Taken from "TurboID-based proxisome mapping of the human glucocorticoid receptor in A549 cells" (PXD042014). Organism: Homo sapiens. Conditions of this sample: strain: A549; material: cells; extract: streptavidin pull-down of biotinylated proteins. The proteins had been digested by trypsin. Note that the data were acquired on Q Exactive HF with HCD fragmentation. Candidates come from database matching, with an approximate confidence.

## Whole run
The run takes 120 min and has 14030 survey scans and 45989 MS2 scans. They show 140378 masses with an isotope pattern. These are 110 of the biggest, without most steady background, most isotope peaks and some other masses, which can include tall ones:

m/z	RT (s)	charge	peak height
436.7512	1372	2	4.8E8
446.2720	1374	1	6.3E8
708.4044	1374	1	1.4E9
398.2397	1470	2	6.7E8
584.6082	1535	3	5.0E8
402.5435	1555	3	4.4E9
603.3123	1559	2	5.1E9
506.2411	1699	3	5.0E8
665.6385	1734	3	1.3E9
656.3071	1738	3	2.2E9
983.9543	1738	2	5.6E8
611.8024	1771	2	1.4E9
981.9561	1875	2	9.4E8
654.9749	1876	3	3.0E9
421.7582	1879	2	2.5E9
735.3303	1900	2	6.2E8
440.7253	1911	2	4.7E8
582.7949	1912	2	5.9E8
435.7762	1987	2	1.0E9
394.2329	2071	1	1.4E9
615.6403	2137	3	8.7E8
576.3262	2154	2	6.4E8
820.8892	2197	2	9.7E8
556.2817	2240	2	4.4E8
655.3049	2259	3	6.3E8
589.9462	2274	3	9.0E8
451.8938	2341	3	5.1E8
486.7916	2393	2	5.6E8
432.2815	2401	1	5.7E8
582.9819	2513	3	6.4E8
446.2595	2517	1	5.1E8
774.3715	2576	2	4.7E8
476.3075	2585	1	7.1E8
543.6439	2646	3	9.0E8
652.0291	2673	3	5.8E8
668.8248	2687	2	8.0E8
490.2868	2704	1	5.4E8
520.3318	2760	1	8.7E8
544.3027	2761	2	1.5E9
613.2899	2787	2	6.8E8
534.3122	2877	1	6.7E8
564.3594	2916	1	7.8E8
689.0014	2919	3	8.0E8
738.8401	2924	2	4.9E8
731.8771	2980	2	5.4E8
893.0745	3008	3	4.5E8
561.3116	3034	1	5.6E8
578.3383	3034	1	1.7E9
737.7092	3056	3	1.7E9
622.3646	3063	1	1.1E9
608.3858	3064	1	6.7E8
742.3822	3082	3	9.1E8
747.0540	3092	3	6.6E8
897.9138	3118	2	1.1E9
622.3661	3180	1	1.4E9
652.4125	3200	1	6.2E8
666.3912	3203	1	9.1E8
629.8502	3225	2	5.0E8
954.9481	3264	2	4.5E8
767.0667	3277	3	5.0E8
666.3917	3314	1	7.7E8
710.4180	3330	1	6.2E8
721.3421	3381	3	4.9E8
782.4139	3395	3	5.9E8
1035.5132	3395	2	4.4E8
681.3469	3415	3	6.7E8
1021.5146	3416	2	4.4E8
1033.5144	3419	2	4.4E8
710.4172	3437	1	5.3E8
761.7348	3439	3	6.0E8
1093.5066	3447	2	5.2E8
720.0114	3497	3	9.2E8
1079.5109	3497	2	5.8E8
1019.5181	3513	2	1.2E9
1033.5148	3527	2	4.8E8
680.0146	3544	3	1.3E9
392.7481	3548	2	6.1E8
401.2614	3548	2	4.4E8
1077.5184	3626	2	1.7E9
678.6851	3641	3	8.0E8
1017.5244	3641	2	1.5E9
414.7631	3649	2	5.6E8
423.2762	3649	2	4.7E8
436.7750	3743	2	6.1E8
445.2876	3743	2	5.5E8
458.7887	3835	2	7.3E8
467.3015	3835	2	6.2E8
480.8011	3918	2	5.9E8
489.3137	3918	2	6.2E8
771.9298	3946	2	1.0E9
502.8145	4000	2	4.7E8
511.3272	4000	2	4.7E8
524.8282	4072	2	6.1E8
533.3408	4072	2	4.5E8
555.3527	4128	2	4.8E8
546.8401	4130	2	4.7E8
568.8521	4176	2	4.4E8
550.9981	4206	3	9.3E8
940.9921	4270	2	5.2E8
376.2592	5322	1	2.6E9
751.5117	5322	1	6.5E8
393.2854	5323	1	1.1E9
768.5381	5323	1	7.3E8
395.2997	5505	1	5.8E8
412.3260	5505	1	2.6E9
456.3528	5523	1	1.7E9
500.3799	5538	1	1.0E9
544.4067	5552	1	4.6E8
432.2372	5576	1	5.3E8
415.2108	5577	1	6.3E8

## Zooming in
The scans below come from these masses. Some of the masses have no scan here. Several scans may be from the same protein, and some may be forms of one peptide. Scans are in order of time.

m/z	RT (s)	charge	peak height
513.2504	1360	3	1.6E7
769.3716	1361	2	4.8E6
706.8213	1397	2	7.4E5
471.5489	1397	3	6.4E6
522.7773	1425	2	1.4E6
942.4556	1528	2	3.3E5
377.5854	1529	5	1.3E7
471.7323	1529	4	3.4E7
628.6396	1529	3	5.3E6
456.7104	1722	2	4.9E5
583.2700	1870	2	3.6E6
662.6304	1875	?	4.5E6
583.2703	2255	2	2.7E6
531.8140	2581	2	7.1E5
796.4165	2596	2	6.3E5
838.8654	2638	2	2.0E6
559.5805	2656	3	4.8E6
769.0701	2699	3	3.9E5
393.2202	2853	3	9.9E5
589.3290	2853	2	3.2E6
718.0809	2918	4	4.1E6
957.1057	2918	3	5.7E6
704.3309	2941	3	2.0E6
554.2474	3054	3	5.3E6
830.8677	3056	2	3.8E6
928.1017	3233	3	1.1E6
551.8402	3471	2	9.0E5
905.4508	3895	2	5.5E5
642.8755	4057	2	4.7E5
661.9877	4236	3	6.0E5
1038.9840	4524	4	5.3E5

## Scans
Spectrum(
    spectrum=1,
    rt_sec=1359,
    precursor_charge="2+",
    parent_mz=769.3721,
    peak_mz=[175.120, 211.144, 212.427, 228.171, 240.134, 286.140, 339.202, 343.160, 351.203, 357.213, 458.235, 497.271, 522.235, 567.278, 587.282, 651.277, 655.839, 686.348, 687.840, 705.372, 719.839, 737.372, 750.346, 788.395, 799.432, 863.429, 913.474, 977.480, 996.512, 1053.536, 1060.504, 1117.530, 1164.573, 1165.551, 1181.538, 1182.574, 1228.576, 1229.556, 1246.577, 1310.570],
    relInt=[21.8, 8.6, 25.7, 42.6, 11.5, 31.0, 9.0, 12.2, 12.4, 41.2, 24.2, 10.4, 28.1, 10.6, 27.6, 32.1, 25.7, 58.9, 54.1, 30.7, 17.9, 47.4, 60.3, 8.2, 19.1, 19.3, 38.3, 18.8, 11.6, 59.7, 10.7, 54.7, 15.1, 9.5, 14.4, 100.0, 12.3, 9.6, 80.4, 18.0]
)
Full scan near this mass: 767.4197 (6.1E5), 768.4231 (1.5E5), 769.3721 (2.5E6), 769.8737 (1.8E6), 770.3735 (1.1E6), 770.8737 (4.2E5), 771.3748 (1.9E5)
Explained peaks: 1246.577 y11-CH4SO, 750.346 y6, 686.348 y6-CH4SO, 1117.530 y10-CH4SO, 687.840 y12-CH4SO^2+, 737.372 precursor-CH4SO^2+, 228.171 b2, 357.213 b3, 913.474 y8-CH4SO, 651.277 y5, 522.235 y4, 587.282 y5-CH4SO, 458.235 y4-CH4SO, 175.120 y1, 863.429 y7, 799.432 y7-CH4SO, 977.480 y8, 1310.570 y11, 719.839 y12^2+, 1181.538 y10, 1060.504 y9-CH4SO, 497.271 b5-CH4SO, 339.202 b3-H2O, 211.144 b2-NH3, 788.395 b7
Peptide: VKEGM[Oxidation]NIVEAM[Oxidation]ER (0.99)
Source protein: Peptidyl-prolyl cis-trans isomerase A (PPIA, P62937)

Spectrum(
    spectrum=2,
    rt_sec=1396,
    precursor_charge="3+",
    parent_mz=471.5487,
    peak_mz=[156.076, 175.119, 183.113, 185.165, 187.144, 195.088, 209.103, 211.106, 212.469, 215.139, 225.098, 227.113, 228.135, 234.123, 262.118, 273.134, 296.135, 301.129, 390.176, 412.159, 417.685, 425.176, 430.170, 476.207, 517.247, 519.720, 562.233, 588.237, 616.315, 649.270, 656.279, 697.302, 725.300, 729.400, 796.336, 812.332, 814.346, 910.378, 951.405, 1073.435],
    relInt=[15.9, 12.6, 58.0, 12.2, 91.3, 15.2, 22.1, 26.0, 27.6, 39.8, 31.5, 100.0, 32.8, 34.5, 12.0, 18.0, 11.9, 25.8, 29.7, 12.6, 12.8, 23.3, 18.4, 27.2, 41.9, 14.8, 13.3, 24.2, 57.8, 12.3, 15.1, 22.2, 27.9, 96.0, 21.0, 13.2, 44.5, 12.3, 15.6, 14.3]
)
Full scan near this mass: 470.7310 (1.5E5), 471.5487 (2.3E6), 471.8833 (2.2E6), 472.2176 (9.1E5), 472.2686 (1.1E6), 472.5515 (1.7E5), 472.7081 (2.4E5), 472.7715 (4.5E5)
Explained peaks: 227.113 y2, 814.346 y7, 228.135 b2, 390.176 y3, 476.207 y8^2+, 211.106 b2-NH3, 425.176 int(GTHE), 209.103 y2-H2O, 796.336 y7-H2O, 430.170 int(HEY), 951.405 y8, 656.279 y5, 519.720 y9^2+, 412.159 int(HEY-H2O), 296.135 int(HGT)
Peptide: LNFSHGTHEYHA (0.99)
Source protein: Pyruvate kinase PKM (PKM, P14618)

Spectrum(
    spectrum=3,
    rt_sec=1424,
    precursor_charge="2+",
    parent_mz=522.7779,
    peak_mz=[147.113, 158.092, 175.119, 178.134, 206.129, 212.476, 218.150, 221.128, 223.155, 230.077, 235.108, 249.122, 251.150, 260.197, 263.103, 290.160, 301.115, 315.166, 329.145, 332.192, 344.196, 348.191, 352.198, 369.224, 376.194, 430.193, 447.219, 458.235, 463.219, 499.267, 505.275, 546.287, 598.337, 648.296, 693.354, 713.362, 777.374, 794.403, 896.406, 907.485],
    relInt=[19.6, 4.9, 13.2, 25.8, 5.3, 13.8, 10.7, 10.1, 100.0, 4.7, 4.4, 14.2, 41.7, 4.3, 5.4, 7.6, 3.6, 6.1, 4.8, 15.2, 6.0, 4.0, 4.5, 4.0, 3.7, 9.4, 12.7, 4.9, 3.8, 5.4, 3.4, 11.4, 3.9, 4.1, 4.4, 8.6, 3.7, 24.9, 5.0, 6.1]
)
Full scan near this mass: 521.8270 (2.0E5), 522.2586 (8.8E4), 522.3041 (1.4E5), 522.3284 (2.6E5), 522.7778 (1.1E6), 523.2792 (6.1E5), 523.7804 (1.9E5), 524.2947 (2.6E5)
Explained peaks: 223.155 a2, 251.150 b2, 794.403 y7, 147.113 y1, 332.192 y3, 249.122 int(TF), 447.219 y4, 546.287 y5, 218.150 y2, 221.128 int(TF-CO), 430.193 y4-NH3, 713.362 b6, 315.166 y3-NH3, 907.485 y8, 499.267 b4, 329.145 int(VDN), 230.077 int(DN), 352.198 b3, 693.354 y6, 348.191 int(TFV), 598.337 b5, 463.219 int(TFVD), 777.374 y7-NH3, 301.115 int(DNA)
Peptide: HITFVDNAK (0.99)
Source protein: Ubiquitin-like modifier-activating enzyme ATG7 (ATG7, O95352)

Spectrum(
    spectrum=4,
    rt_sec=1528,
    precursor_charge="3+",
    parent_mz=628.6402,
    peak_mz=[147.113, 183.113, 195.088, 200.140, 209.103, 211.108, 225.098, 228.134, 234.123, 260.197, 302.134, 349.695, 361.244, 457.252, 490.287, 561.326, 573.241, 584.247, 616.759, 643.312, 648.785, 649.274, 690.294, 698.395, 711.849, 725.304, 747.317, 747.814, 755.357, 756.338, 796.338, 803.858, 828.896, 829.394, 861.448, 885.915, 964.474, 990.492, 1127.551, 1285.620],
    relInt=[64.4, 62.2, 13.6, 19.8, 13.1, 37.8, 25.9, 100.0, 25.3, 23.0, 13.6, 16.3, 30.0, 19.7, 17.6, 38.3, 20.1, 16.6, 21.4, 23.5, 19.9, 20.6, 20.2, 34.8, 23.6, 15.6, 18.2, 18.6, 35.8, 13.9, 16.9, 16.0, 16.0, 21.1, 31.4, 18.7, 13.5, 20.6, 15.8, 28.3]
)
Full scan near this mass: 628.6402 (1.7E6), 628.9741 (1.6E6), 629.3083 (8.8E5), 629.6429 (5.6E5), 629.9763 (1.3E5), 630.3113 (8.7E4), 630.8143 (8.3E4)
Compared with scan 2, the neutral mass is about 471.27 Da heavier. Shared peaks include that scan's b2. Moved by the same mass, divided by the ion's charge: scan 2's y3 to 861.448 (y7 here), y5 to 1127.551 (y9 here), y7 to 1285.620 (y11 here), y8^2+ to 711.849 (y12^2+ here), y9^2+ to 755.357 (y13^2+ here).
Explained peaks: 228.134 b2, 147.113 y1, 561.326 y5, 211.108 b2-NH3, 755.357 y13^2+, 861.448 y7, 361.244 y3, 1285.620 y11, 225.098 int(SH), 711.849 y12^2+, 643.312 y11^2+, 260.197 y2, 829.394 y14^2+ isotope, 990.492 y8, 200.140 a2, 885.915 y15^2+, 490.287 y4, 349.695 y6^2+, 803.858 b14-H2O^2+, 828.896 y14^2+, 1127.551 y9, 302.134 int(AET), 195.088 int(HG), 209.103 int(HA)
Peptide: LNFSHGTHEYHAETIK (0.99)
Source protein: Pyruvate kinase PKM (PKM, P14618)

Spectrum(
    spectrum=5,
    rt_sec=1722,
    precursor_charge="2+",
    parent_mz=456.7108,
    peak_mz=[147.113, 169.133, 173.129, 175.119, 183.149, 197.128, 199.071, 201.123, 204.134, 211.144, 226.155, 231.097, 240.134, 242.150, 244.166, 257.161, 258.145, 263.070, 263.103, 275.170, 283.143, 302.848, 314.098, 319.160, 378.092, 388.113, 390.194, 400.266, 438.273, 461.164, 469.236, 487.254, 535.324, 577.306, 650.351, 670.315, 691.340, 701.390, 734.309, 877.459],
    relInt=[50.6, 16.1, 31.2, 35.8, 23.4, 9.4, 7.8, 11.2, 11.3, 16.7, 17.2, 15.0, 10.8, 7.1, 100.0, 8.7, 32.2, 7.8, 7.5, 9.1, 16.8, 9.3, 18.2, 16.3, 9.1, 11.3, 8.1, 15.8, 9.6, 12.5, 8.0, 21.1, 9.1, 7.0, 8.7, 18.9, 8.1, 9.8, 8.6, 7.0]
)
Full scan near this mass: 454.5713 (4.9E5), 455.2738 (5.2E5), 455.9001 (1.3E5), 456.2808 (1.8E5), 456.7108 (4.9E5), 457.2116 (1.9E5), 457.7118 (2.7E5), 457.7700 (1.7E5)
Explained peaks: 147.113 y1, 314.098 b3-CH4SO, 461.164 b4-CH4SO, 378.092 b3, 535.324 y4, 650.351 y5, 263.070 b2, 199.071 b2-CH4SO
Peptide: M[Oxidation]DDFQLK (0.70) or M[Oxidation]DDFLQK (0.20)
Source protein: Terminal uridylyltransferase 4 (TUT4, Q5TAX3), if the peptide is right

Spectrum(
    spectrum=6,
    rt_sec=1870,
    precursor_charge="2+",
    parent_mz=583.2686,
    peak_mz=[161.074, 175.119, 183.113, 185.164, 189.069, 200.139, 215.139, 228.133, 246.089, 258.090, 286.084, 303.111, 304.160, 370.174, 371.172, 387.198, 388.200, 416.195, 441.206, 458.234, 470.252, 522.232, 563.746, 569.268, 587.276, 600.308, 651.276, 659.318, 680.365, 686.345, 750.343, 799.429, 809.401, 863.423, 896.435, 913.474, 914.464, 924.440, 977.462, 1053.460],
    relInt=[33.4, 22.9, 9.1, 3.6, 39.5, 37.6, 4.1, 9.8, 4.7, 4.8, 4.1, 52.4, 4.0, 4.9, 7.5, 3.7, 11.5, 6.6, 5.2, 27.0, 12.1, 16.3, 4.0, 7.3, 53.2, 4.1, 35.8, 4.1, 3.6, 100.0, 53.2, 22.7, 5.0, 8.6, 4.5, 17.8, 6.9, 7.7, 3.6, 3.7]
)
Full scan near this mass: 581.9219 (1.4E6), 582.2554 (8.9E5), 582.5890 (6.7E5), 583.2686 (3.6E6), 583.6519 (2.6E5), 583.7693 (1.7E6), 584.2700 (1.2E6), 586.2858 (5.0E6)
Against scan 1, this peptide measures about 372.21 Da lighter. Recurring here: scan 1's y1, y4, y5, y6, y7 and y8. Moved by the same mass: scan 1's b7 to 416.195 (b4 here).
Explained peaks: 686.345 y6-CH4SO, 750.343 y6, 587.276 y5-CH4SO, 303.111 b3, 189.069 b2, 200.139 int(NI-CO), 651.276 y5, 161.074 a2, 458.234 y4-CH4SO, 175.119 y1, 799.429 y7-CH4SO, 913.474 y8-CH4SO, 522.232 y4, 388.200 a4, 228.133 int(NI), 863.423 y7, 416.195 b4, 246.089 int(MN), 286.084 b3-NH3, 304.160 y2, 387.198 y3-CH4SO, 977.462 y8
Peptide: GMNIVEAM[Oxidation]ER (0.99)
Source protein: Peptidyl-prolyl cis-trans isomerase A (PPIA, P62937)

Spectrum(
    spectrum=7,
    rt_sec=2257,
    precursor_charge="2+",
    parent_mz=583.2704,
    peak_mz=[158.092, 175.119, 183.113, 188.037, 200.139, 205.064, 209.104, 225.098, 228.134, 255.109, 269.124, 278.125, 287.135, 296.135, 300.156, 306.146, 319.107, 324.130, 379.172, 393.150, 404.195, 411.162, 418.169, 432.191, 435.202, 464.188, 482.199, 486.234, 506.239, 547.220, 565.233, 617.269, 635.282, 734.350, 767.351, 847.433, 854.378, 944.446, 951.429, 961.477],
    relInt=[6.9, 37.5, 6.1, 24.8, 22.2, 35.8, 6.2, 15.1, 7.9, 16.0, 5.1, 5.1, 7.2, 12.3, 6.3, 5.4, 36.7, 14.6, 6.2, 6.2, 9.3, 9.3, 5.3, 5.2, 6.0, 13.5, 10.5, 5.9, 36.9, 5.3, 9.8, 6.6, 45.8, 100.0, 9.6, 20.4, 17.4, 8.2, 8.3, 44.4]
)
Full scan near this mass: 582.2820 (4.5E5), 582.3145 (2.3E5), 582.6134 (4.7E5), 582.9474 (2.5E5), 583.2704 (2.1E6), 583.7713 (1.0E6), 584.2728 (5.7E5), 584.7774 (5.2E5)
Explained peaks: 734.350 y6, 635.282 y5, 961.477 y8, 175.119 y1, 506.239 y4, 319.107 b3, 205.064 b2, 200.139 int(NI-CO), 847.433 y7, 255.109 b3-CH4SO, 404.195 a4, 944.446 y8-NH3, 228.134 int(NI), 287.135 y2-NH3, 158.092 y1-NH3, 617.269 y5-H2O, 300.156 int(VEA), 435.202 y3, 432.191 b4
Peptide: GM[Oxidation]NIVEAMER (0.99)
Source protein: Peptidyl-prolyl cis-trans isomerase A (PPIA, P62937)

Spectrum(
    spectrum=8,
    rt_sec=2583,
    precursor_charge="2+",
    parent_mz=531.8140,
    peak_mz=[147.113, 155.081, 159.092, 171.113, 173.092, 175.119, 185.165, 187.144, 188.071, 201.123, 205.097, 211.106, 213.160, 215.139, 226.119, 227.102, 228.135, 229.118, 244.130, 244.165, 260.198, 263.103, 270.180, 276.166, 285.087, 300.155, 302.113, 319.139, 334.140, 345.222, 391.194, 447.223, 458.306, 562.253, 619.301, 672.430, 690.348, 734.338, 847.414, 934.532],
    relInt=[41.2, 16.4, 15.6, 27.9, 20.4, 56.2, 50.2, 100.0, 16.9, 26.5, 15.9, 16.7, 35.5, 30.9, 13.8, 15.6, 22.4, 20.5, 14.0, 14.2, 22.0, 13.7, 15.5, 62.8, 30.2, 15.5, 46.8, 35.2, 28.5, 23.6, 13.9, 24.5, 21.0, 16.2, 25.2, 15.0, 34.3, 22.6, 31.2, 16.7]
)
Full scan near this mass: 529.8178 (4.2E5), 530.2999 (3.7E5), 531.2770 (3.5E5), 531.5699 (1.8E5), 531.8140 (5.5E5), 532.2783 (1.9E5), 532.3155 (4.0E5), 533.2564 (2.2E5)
Explained peaks: 147.113 y1, 690.348 b6, 260.198 y2, 934.532 y8, 227.102 b2-NH3, 672.430 y6, 244.130 b2, 391.194 b3, 226.119 b2-H2O
Peptide: KDFAIDIIK (0.99)
Source protein: Inorganic pyrophosphatase (PPA1, Q15181)

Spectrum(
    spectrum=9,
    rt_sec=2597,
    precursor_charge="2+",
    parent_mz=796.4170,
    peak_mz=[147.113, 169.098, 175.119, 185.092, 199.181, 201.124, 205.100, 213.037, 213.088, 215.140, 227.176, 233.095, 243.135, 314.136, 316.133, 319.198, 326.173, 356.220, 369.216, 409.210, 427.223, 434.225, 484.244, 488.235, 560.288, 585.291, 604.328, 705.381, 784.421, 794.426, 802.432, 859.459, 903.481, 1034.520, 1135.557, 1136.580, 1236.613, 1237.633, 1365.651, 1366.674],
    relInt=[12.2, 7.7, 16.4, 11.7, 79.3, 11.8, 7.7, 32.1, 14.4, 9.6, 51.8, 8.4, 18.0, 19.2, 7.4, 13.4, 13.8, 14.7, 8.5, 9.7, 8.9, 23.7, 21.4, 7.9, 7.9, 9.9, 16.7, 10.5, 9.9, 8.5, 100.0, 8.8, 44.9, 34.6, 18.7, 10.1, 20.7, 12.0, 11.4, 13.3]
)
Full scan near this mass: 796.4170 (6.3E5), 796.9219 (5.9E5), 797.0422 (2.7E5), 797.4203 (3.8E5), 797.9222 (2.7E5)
Explained peaks: 802.432 y8, 199.181 a2, 227.176 b2, 903.481 y9, 1034.520 y10, 434.225 y4, 484.244 int(PTGID), 1236.613 y12, 1135.557 y11, 243.135 int(LE), 604.328 y6, 356.220 b3, 319.198 y3, 147.113 y1, 201.124 y2-NH3, 1365.651 y13, 705.381 y7, 784.421 y8-H2O, 585.291 int(PTGIDT), 215.140 int(LE-CO), 369.216 int(PTGI), 233.095 int(TM), 205.100 int(TM-CO)
Peptide: ILETTMTPTGIDTAK (0.99)
Source protein: Synergin gamma (SYNRG, Q9UMZ2)

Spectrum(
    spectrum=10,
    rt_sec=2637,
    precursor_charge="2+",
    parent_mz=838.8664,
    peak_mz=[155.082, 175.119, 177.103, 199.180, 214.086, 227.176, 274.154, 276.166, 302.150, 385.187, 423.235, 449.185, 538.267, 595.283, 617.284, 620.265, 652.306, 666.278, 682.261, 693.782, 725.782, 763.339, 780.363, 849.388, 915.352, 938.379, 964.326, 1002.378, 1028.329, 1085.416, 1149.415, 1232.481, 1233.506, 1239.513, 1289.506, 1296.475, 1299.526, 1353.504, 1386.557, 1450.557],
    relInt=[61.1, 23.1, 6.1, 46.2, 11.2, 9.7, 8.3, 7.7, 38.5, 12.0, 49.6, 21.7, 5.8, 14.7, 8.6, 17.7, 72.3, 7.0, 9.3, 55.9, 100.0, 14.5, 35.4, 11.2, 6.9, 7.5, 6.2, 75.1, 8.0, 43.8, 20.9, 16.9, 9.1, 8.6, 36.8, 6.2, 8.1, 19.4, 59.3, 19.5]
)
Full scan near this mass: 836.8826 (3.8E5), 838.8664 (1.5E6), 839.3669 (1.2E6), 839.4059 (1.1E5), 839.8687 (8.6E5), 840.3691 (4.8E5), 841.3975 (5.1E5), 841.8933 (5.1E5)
Explained peaks: 725.782 y12^2+, 1002.378 y8, 652.306 y6, 155.082 int(PG), 1386.557 y12-CH4SO, 693.782 y12-CH4SO^2+, 423.235 y3, 199.180 a2, 1085.416 y9-CH4SO, 302.150 int(PGF), 1289.506 y11-CH4SO, 780.363 y7, 175.119 y1, 449.185 int(PGFM[Oxidation]), 1149.415 y9, 1450.557 y12, 1353.504 y11, 1232.481 y10-CH4SO, 595.283 y5, 763.339 y7-NH3, 227.176 b2, 276.166 y2, 1296.475 y10, 538.267 y4
Peptide: IIPGFM[Oxidation]C[Cysteinyl]QGGDFTR (0.90)
Source protein: Peptidyl-prolyl cis-trans isomerase A (PPIA, P62937) (or a close relative)

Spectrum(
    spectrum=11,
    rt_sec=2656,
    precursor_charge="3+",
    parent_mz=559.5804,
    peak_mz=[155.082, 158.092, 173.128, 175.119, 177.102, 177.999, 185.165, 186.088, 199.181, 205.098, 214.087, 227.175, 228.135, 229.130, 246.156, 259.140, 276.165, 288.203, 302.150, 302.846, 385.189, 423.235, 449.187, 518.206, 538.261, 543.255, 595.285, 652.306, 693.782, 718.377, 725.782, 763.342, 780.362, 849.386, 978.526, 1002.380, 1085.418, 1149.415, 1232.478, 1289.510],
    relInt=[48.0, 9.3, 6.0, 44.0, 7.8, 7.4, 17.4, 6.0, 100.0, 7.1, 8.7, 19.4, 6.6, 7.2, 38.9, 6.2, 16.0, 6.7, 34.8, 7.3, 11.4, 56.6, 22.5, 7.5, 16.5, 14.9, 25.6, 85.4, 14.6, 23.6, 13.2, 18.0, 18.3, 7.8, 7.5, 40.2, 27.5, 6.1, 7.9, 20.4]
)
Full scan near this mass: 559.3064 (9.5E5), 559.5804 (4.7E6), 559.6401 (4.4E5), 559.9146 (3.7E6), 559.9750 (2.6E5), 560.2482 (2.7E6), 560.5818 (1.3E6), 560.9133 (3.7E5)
Same neutral mass as scan 10, at another charge and at about the same time. The peaks in common include scan 10's y3, y4, y5, y6, y7, y8, y9 and y12^2+.
Explained peaks: 199.181 a2, 652.306 y6, 423.235 y3, 155.082 int(PG), 175.119 y1, 1002.380 y8, 302.150 int(PGF), 1085.418 y9-CH4SO, 595.285 y5, 449.187 int(PGFM[Oxidation]), 1289.510 y11-CH4SO, 227.175 b2, 780.362 y7, 763.342 y7-NH3, 538.261 y4, 276.165 y2, 693.782 y12-CH4SO^2+, 725.782 y12^2+, 158.092 y1-NH3, 1232.478 y10-CH4SO, 177.102 int(GF-CO), 205.098 int(GF), 259.140 y2-NH3, 1149.415 y9, 186.088 int(QG)
Peptide: IIPGFM[Oxidation]C[Cysteinyl]QGGDFTR (0.90)
Source protein: Peptidyl-prolyl cis-trans isomerase A (PPIA, P62937) (or a close relative)

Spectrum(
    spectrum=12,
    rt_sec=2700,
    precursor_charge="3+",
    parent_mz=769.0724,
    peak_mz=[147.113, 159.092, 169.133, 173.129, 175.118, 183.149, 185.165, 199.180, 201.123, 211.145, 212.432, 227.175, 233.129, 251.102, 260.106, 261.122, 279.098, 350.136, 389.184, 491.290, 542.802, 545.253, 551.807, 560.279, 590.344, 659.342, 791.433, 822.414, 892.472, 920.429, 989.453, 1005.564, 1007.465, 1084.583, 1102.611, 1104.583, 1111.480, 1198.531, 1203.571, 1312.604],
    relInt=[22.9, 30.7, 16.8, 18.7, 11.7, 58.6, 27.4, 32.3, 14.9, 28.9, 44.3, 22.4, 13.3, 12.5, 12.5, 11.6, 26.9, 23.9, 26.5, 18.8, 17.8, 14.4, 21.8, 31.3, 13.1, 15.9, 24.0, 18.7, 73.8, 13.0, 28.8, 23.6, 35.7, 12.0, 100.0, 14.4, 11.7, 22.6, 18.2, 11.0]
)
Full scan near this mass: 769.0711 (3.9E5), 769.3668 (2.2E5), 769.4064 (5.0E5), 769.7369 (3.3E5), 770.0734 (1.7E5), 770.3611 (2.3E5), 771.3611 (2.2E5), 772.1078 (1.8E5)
Explained peaks: 1102.611 y11, 892.472 y9, 183.149 int(PL-CO), 1007.465 b9, 211.145 int(PL), 989.453 b9-H2O, 279.098 b2, 791.433 y8, 350.136 b3, 1005.564 y10, 147.113 y1, 551.807 y11^2+, 491.290 y5, 173.129 int(TV-CO), 1203.571 b11, 542.802 y11-H2O^2+, 201.123 int(TV), 590.344 y6, 920.429 b8, 251.102 a2, 1084.583 y11-H2O
Peptide: YDALKEEASPVPLTSNVGSTVK (0.99)
Source protein: Synergin gamma (SYNRG, Q9UMZ2)

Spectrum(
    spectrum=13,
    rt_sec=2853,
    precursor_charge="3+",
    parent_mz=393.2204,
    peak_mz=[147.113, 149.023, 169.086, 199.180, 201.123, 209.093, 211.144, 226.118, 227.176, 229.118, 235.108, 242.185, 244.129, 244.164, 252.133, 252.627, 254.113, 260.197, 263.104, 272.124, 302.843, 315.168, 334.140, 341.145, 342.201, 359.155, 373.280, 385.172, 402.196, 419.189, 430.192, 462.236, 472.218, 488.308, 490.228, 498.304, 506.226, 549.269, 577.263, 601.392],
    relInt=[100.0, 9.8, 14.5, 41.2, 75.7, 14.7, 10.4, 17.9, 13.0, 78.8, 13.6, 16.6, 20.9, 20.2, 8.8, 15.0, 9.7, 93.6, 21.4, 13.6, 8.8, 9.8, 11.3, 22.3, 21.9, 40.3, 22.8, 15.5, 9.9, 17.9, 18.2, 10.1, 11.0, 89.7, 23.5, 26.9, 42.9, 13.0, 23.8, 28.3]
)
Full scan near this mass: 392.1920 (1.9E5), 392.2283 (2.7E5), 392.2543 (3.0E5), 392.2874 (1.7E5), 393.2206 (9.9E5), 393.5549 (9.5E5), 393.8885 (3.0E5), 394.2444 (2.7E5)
Against scan 8, this peptide measures about 115.03 Da heavier. Shared peaks include scan 8's y1 and y2. Shifted by that mass: scan 8's b2 to 359.155 (b3 here), b3 to 506.226 (b4 here).
Explained peaks: 147.113 y1, 260.197 y2, 488.308 y4, 229.118 int(ID), 201.123 int(ID-CO), 506.226 b4, 199.180 int(II-CO), 359.155 b3, 601.392 y5, 577.263 b5, 373.280 y3, 341.145 b3-H2O, 342.201 int(IDI), 263.104 int(DF), 244.129 b2, 226.118 b2-H2O, 242.185 y2-H2O, 235.108 int(DF-CO), 227.176 int(II), 549.269 a5, 334.140 int(DFA), 462.236 int(KDFA)
Peptide: DKDFAIDIIK (0.99)
Source protein: Inorganic pyrophosphatase (PPA1, Q15181)

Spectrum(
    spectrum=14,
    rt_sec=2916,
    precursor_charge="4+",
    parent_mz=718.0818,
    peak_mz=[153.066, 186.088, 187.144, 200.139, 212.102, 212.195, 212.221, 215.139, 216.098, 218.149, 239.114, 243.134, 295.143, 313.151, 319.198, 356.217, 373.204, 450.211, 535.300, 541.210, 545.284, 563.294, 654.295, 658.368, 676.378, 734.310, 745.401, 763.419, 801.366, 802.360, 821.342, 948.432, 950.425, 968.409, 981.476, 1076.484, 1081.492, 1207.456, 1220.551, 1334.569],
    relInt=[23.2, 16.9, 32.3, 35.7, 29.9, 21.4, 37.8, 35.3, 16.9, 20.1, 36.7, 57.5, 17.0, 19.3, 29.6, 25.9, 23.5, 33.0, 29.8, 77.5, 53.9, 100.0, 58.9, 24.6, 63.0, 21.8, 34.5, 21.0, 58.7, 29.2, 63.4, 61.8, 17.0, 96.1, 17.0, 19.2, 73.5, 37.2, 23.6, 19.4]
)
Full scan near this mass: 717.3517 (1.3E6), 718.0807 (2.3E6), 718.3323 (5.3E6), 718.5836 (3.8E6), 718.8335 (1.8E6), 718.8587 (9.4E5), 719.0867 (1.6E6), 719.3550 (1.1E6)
Explained peaks: 563.294 b6, 541.210 y4, 676.378 b7, 948.432 y7, 654.295 y5, 801.366 y6, 545.284 b6-H2O, 239.114 b2, 200.139 y2-H2O, 745.401 b8-H2O, 450.211 b5, 212.102 int(PN), 535.300 a6, 319.198 y3, 658.368 b7-H2O, 1220.551 y10, 373.204 b8-H2O^2+, 763.419 b8, 218.149 y2, 1334.569 y11, 313.151 int(PNT), 1076.484 y8, 295.143 int(FF), 981.476 b10, 186.088 int(AN), 216.098 int(NT)
Peptide: HTGPGILSM[Oxidation]ANAGPNTNGSQFFIC[Cysteinyl]TAK (0.90)
Source protein: Peptidyl-prolyl cis-trans isomerase A (PPIA, P62937)

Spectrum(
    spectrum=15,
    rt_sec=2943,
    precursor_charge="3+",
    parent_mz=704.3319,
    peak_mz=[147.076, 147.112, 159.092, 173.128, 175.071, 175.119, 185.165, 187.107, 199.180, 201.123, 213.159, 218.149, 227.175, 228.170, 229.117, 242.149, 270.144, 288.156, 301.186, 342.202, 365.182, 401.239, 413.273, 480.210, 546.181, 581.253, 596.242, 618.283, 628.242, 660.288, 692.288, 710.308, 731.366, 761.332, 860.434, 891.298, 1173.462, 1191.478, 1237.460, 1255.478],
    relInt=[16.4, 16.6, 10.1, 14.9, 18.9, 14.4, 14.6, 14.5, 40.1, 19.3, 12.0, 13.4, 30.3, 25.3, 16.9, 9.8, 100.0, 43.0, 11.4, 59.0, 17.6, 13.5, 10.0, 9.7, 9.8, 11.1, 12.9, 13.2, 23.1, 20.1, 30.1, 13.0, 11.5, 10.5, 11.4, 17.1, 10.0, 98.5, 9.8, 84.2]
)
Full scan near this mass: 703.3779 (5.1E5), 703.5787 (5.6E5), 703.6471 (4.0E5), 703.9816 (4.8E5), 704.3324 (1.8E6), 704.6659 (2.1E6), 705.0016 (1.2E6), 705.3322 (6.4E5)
Explained peaks: 270.144 b3-H2O, 1191.478 y10-CH4SO, 1255.478 y10, 342.202 int(LLD), 288.156 b3, 199.180 int(IL-CO), 227.175 int(IL), 692.288 y11^2+, 228.170 int(VK), 628.242 y10^2+, 660.288 y11-CH4SO^2+, 201.123 y2-NH3, 175.071 b2, 365.182 y3, 229.117 int(LD), 147.112 y1, 147.076 a2, 401.239 b4, 218.149 y2, 710.308 y6, 596.242 y10-CH4SO^2+, 301.186 y3-CH4SO, 581.253 y5, 761.332 y7-CH4SO, 159.092 immonium W, 546.181 int(PW[Dioxidation]DD), 1237.460 y10-H2O, 480.210 y4
Peptide: SSILLDVKPW[Dioxidation]DDETDM[Oxidation]AK (0.85)
Source protein: Elongation factor 1-beta (EEF1B2, P24534)

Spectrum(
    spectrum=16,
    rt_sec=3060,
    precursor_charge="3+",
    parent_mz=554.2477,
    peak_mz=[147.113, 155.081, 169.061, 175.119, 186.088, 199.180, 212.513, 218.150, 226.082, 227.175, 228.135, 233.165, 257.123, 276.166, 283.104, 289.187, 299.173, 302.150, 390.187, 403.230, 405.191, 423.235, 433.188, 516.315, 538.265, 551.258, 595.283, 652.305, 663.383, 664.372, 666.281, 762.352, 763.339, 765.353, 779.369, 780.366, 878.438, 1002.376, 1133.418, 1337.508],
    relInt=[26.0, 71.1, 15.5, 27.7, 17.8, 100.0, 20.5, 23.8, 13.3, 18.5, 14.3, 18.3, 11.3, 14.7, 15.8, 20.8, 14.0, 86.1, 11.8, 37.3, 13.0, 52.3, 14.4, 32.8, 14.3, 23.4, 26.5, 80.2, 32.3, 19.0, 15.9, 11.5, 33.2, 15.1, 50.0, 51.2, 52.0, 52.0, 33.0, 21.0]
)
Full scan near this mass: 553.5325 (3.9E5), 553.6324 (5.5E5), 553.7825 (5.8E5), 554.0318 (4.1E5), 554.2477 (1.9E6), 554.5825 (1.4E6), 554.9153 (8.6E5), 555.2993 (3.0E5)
Against scan 10, the neutral mass is about 16.00 Da lighter. Recurring here: scan 10's y1, y2, y3, y4, y5, y6, y7 and y8. Shifted by that mass: scan 10's y9 to 1133.418, y11 to 1337.508.
Explained peaks: 199.180 a2, 302.150 int(PGF), 652.305 y6, 155.081 int(PG), 423.235 y3, 1002.376 y8, 780.366 y7, 763.339 y7-NH3, 1133.418 y9, 175.119 y1, 595.283 y5, 1337.508 y11, 227.175 b2, 186.088 int(QG), 276.166 y2, 433.188 int(PGFM), 538.265 y4, 762.352 y7-H2O
Peptide: IIPGFMC[Cysteinyl]QGGDFTR (0.90)
Source protein: Peptidyl-prolyl cis-trans isomerase A (PPIA, P62937) (or a close relative)

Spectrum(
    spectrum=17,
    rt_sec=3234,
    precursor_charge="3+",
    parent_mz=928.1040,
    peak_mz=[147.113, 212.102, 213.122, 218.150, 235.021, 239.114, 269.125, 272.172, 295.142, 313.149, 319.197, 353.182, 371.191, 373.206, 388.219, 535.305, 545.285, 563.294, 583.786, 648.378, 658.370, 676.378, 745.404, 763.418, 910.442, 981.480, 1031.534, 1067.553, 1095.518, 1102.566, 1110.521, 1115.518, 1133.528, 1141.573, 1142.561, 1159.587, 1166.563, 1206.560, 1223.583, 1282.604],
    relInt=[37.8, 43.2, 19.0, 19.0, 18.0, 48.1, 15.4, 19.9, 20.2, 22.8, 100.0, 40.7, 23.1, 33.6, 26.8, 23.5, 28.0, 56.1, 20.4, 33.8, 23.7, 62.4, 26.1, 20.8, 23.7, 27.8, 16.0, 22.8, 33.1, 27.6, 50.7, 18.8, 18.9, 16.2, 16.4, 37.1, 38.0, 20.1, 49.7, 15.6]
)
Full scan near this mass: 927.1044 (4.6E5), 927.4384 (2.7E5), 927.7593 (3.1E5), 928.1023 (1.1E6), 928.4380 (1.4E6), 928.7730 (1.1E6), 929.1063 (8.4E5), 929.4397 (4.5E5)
Relative to scan 14, the neutral mass is about 87.01 Da lighter. The peaks in common include scan 14's b2, b6, b7, b10, y2 and y3. Shifted by that mass: that scan's y10 to 1133.528.
Explained peaks: 319.197 y3, 676.378 b7, 563.294 b6, 1223.583 b13, 239.114 b2, 212.102 int(PN), 1166.563 b12, 147.113 y1, 1159.587 b13-CH4SO, 648.378 a7, 373.206 b8-H2O^2+, 1095.518 b11, 545.285 b6-H2O, 981.480 b10, 1102.566 b12-CH4SO, 745.404 b8-H2O, 658.370 b7-H2O, 910.442 b9, 313.149 int(PNT), 583.786 b12^2+, 295.142 int(FF), 1206.560 b13-NH3, 218.150 y2, 1133.528 y10, 1115.518 y10-H2O, 269.125 int(GPN)
Peptide: HTGPGILSM[Oxidation]ANAGPNTNGSQFFIC[Dioxidation]TAK (0.80)
Source protein: Peptidyl-prolyl cis-trans isomerase A (PPIA, P62937), if the peptide is right

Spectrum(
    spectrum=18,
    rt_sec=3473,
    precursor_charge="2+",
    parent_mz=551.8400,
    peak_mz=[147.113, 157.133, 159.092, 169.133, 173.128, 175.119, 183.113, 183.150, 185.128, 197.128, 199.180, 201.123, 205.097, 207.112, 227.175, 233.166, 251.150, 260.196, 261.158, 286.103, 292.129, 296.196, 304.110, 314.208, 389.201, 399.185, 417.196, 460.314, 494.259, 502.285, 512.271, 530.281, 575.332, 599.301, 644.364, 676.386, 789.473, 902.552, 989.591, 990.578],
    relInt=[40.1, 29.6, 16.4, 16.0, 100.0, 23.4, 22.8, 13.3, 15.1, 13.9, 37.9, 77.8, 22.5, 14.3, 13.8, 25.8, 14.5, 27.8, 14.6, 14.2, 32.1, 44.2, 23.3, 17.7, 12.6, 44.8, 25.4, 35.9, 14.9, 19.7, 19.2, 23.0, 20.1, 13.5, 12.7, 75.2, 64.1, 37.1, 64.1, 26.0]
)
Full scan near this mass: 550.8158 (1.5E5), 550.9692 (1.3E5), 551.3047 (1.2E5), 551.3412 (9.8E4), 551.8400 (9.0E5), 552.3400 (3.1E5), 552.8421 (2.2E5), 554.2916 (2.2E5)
Explained peaks: 173.128 a2, 201.123 b2, 676.386 y6, 789.473 y7, 989.591 y9, 296.196 b3-H2O, 147.113 y1, 199.180 int(LL-CO), 902.552 y8, 460.314 y4, 260.196 y2, 417.196 int(LTDS), 183.113 b2-H2O, 575.332 y5, 314.208 b3, 227.175 int(LL)
Peptide: ISLLTDSLLK (0.99)
Source protein: Centrosome-associated protein 350 (CEP350, Q5VT06)

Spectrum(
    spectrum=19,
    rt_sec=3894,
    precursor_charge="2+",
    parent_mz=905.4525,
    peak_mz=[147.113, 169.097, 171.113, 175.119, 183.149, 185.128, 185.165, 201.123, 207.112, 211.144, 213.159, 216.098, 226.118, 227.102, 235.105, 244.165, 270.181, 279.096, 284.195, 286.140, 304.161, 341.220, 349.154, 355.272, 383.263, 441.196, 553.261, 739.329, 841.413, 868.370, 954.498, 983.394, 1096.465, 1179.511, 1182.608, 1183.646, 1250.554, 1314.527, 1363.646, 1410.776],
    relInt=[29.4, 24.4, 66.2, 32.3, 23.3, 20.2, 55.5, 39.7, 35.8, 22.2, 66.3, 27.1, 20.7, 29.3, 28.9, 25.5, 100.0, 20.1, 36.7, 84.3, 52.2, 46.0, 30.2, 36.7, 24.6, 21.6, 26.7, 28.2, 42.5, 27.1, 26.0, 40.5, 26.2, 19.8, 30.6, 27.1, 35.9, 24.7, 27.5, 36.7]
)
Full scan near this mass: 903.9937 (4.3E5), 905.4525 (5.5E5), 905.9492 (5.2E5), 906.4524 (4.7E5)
Explained peaks: 270.181 b3, 213.159 b2, 185.165 a2, 983.394 y8, 284.195 int(LGI), 355.272 a4, 1250.554 y11-CH4SO, 147.113 y1, 739.329 y6, 868.370 y7, 553.261 y4, 1096.465 y9, 1314.527 y11, 383.263 b4, 1179.511 y10-CH4SO
Peptide: VLGILAM[Oxidation]IDEGETDW[Trp->Kynurenin]K (0.85)
Source protein: Inorganic pyrophosphatase (PPA1, Q15181)

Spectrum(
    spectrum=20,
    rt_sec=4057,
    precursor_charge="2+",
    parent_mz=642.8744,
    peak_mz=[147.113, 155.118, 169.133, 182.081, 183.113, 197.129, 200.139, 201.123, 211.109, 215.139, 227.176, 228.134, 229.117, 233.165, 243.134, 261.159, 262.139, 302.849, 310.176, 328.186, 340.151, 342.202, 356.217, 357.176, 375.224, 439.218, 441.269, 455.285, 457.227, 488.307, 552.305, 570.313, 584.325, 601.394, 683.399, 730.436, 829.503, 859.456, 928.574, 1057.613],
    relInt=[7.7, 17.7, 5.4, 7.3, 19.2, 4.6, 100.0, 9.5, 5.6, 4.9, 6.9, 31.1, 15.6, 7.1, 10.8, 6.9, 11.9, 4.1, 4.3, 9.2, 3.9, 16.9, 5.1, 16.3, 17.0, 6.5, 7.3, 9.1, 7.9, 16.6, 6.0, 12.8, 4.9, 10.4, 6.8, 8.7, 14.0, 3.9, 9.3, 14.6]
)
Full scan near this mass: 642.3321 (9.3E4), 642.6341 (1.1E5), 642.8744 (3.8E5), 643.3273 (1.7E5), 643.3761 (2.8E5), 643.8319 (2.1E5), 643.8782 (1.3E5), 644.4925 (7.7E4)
Explained peaks: 200.139 a2, 228.134 b2, 375.224 y3, 342.202 int(IEV), 488.307 y4, 357.176 b3, 229.117 int(EV), 1057.613 y9, 829.503 y7, 262.139 y2, 243.134 int(IE), 601.394 y5, 201.123 int(EV-CO), 928.574 y8, 328.186 int(EVV), 455.285 int(VELL), 730.436 y6, 457.227 int(EVVE), 147.113 y1, 441.269 int(IEVV), 227.176 int(LL), 439.218 b4-NH3, 211.109 b2-NH3, 356.217 int(ELL), 215.139 int(IE-CO), 310.176 int(EVV-H2O), 340.151 b3-NH3
Peptide: NIEVVELLLDK (0.99)
Source protein: Kinase D-interacting substrate of 220 kDa (KIDINS220, Q9ULH0)

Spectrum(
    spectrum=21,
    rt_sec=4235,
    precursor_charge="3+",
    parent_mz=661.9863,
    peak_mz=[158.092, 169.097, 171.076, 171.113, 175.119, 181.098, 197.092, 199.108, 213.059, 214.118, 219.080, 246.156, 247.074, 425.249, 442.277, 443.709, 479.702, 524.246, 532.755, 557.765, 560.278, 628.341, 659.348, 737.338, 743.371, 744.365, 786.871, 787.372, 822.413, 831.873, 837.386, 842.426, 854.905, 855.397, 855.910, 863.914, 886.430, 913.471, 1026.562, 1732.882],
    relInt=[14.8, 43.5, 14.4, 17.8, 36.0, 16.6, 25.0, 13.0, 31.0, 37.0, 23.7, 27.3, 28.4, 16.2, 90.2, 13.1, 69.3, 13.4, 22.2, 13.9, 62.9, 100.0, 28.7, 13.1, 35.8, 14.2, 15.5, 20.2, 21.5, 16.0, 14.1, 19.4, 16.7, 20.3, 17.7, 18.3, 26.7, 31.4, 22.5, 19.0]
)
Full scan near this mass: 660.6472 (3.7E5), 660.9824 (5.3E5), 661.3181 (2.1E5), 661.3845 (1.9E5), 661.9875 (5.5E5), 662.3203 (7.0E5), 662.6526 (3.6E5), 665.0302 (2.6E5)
Explained peaks: 628.341 y6, 442.277 y4, 214.118 b2, 175.119 y1, 743.371 y7, 913.471 y9, 197.092 b2-NH3, 1026.562 y10, 787.372 y14^2+ isotope, 842.426 y8, 171.113 int(AV), 181.098 int(PT-H2O), 425.249 y4-NH3, 786.871 y14^2+, 158.092 y1-NH3, 837.386 y15^2+, 737.338 y13^2+, 199.108 int(PT)
Peptide: VNPTVFFDIAVDGEPLGR with a calcium ion in place of two protons (+37.947 Da) (unlocalised) (0.90)
Source protein: Peptidyl-prolyl cis-trans isomerase A (PPIA, P62937)

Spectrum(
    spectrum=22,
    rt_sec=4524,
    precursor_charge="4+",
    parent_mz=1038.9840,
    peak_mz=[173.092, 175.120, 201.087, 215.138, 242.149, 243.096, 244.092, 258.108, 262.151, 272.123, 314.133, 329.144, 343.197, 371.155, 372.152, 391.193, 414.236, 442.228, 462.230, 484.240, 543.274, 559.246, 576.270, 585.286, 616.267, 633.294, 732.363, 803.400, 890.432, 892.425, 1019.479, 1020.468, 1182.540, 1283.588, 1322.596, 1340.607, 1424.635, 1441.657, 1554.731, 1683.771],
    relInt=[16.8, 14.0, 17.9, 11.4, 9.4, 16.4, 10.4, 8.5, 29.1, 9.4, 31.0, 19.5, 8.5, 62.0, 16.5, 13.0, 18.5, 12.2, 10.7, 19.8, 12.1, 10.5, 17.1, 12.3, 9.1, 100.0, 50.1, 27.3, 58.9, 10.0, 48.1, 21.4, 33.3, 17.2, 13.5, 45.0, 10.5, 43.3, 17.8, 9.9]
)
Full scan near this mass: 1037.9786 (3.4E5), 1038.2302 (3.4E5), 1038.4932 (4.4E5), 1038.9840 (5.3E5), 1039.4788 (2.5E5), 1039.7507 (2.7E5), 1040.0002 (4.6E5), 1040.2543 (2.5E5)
Explained peaks: -
Peptide: no confident match

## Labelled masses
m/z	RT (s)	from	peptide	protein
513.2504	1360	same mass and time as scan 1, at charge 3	VKEGM[Oxidation]NIVEAM[Oxidation]ER	PPIA
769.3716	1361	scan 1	VKEGM[Oxidation]NIVEAM[Oxidation]ER	PPIA
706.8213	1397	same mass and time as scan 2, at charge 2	LNFSHGTHEYHA	PKM
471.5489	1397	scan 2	LNFSHGTHEYHA	PKM
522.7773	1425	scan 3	HITFVDNAK	ATG7
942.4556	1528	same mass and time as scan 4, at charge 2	LNFSHGTHEYHAETIK	PKM
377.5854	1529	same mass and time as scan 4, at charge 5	LNFSHGTHEYHAETIK	PKM
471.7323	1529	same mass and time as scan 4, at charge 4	LNFSHGTHEYHAETIK	PKM
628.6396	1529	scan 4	LNFSHGTHEYHAETIK	PKM
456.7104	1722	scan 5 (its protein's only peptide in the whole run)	M[Oxidation]DDFQLK (uncertain)	TUT4, if the peptide is right (rests on one peptide)
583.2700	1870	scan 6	GMNIVEAM[Oxidation]ER	PPIA
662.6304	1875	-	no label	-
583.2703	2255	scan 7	GM[Oxidation]NIVEAMER	PPIA
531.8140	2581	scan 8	KDFAIDIIK	PPA1
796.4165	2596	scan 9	ILETTMTPTGIDTAK	SYNRG
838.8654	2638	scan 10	IIPGFM[Oxidation]C[Cysteinyl]QGGDFTR	PPIA (or a close relative)
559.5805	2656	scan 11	IIPGFM[Oxidation]C[Cysteinyl]QGGDFTR	PPIA (or a close relative)
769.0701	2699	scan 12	YDALKEEASPVPLTSNVGSTVK	SYNRG
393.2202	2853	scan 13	DKDFAIDIIK	PPA1
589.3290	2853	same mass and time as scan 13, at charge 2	DKDFAIDIIK	PPA1
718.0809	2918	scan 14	HTGPGILSM[Oxidation]ANAGPNTNGSQFFIC[Cysteinyl]TAK	PPIA
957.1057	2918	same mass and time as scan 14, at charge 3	HTGPGILSM[Oxidation]ANAGPNTNGSQFFIC[Cysteinyl]TAK	PPIA
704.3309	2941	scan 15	SSILLDVKPW[Dioxidation]DDETDM[Oxidation]AK	EEF1B2
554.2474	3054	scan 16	IIPGFMC[Cysteinyl]QGGDFTR	PPIA (or a close relative)
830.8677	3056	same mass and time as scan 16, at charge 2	IIPGFMC[Cysteinyl]QGGDFTR	PPIA (or a close relative)
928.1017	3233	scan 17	HTGPGILSM[Oxidation]ANAGPNTNGSQFFIC[Dioxidation]TAK (uncertain)	PPIA, if the peptide is right
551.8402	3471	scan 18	ISLLTDSLLK	CEP350
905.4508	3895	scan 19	VLGILAM[Oxidation]IDEGETDW[Trp->Kynurenin]K	PPA1
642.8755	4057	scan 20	NIEVVELLLDK	KIDINS220
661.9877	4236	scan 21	VNPTVFFDIAVDGEPLGR with a calcium ion in place of two protons (+37.947 Da); the site is not settled	PPIA
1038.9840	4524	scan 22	no label	-

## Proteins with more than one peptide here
- Scans 1, 6, 7, 10, 11, 14, 16 and 21: 5 peptides of Peptidyl-prolyl cis-trans isomerase A (PPIA, P62937). These scans cover residues 2-19, 56-69, 92-118 and 132-144 of its 165 residues. 1 of the peptides could also come from a close relative. Scan 17 may belong here too.
- Scans 2 and 4: 2 peptides of Pyruvate kinase PKM (PKM, P14618). These scans cover residues 74-89 of its 531 residues.
- Scans 8, 13 and 19: 3 peptides of Inorganic pyrophosphatase (PPA1, Q15181). These scans cover residues 140-155 and 212-221 of its 289 residues.
- Scans 9 and 12: 2 peptides of Synergin gamma (SYNRG, Q9UMZ2). These scans cover residues 306-320 and 712-733 of its 1314 residues.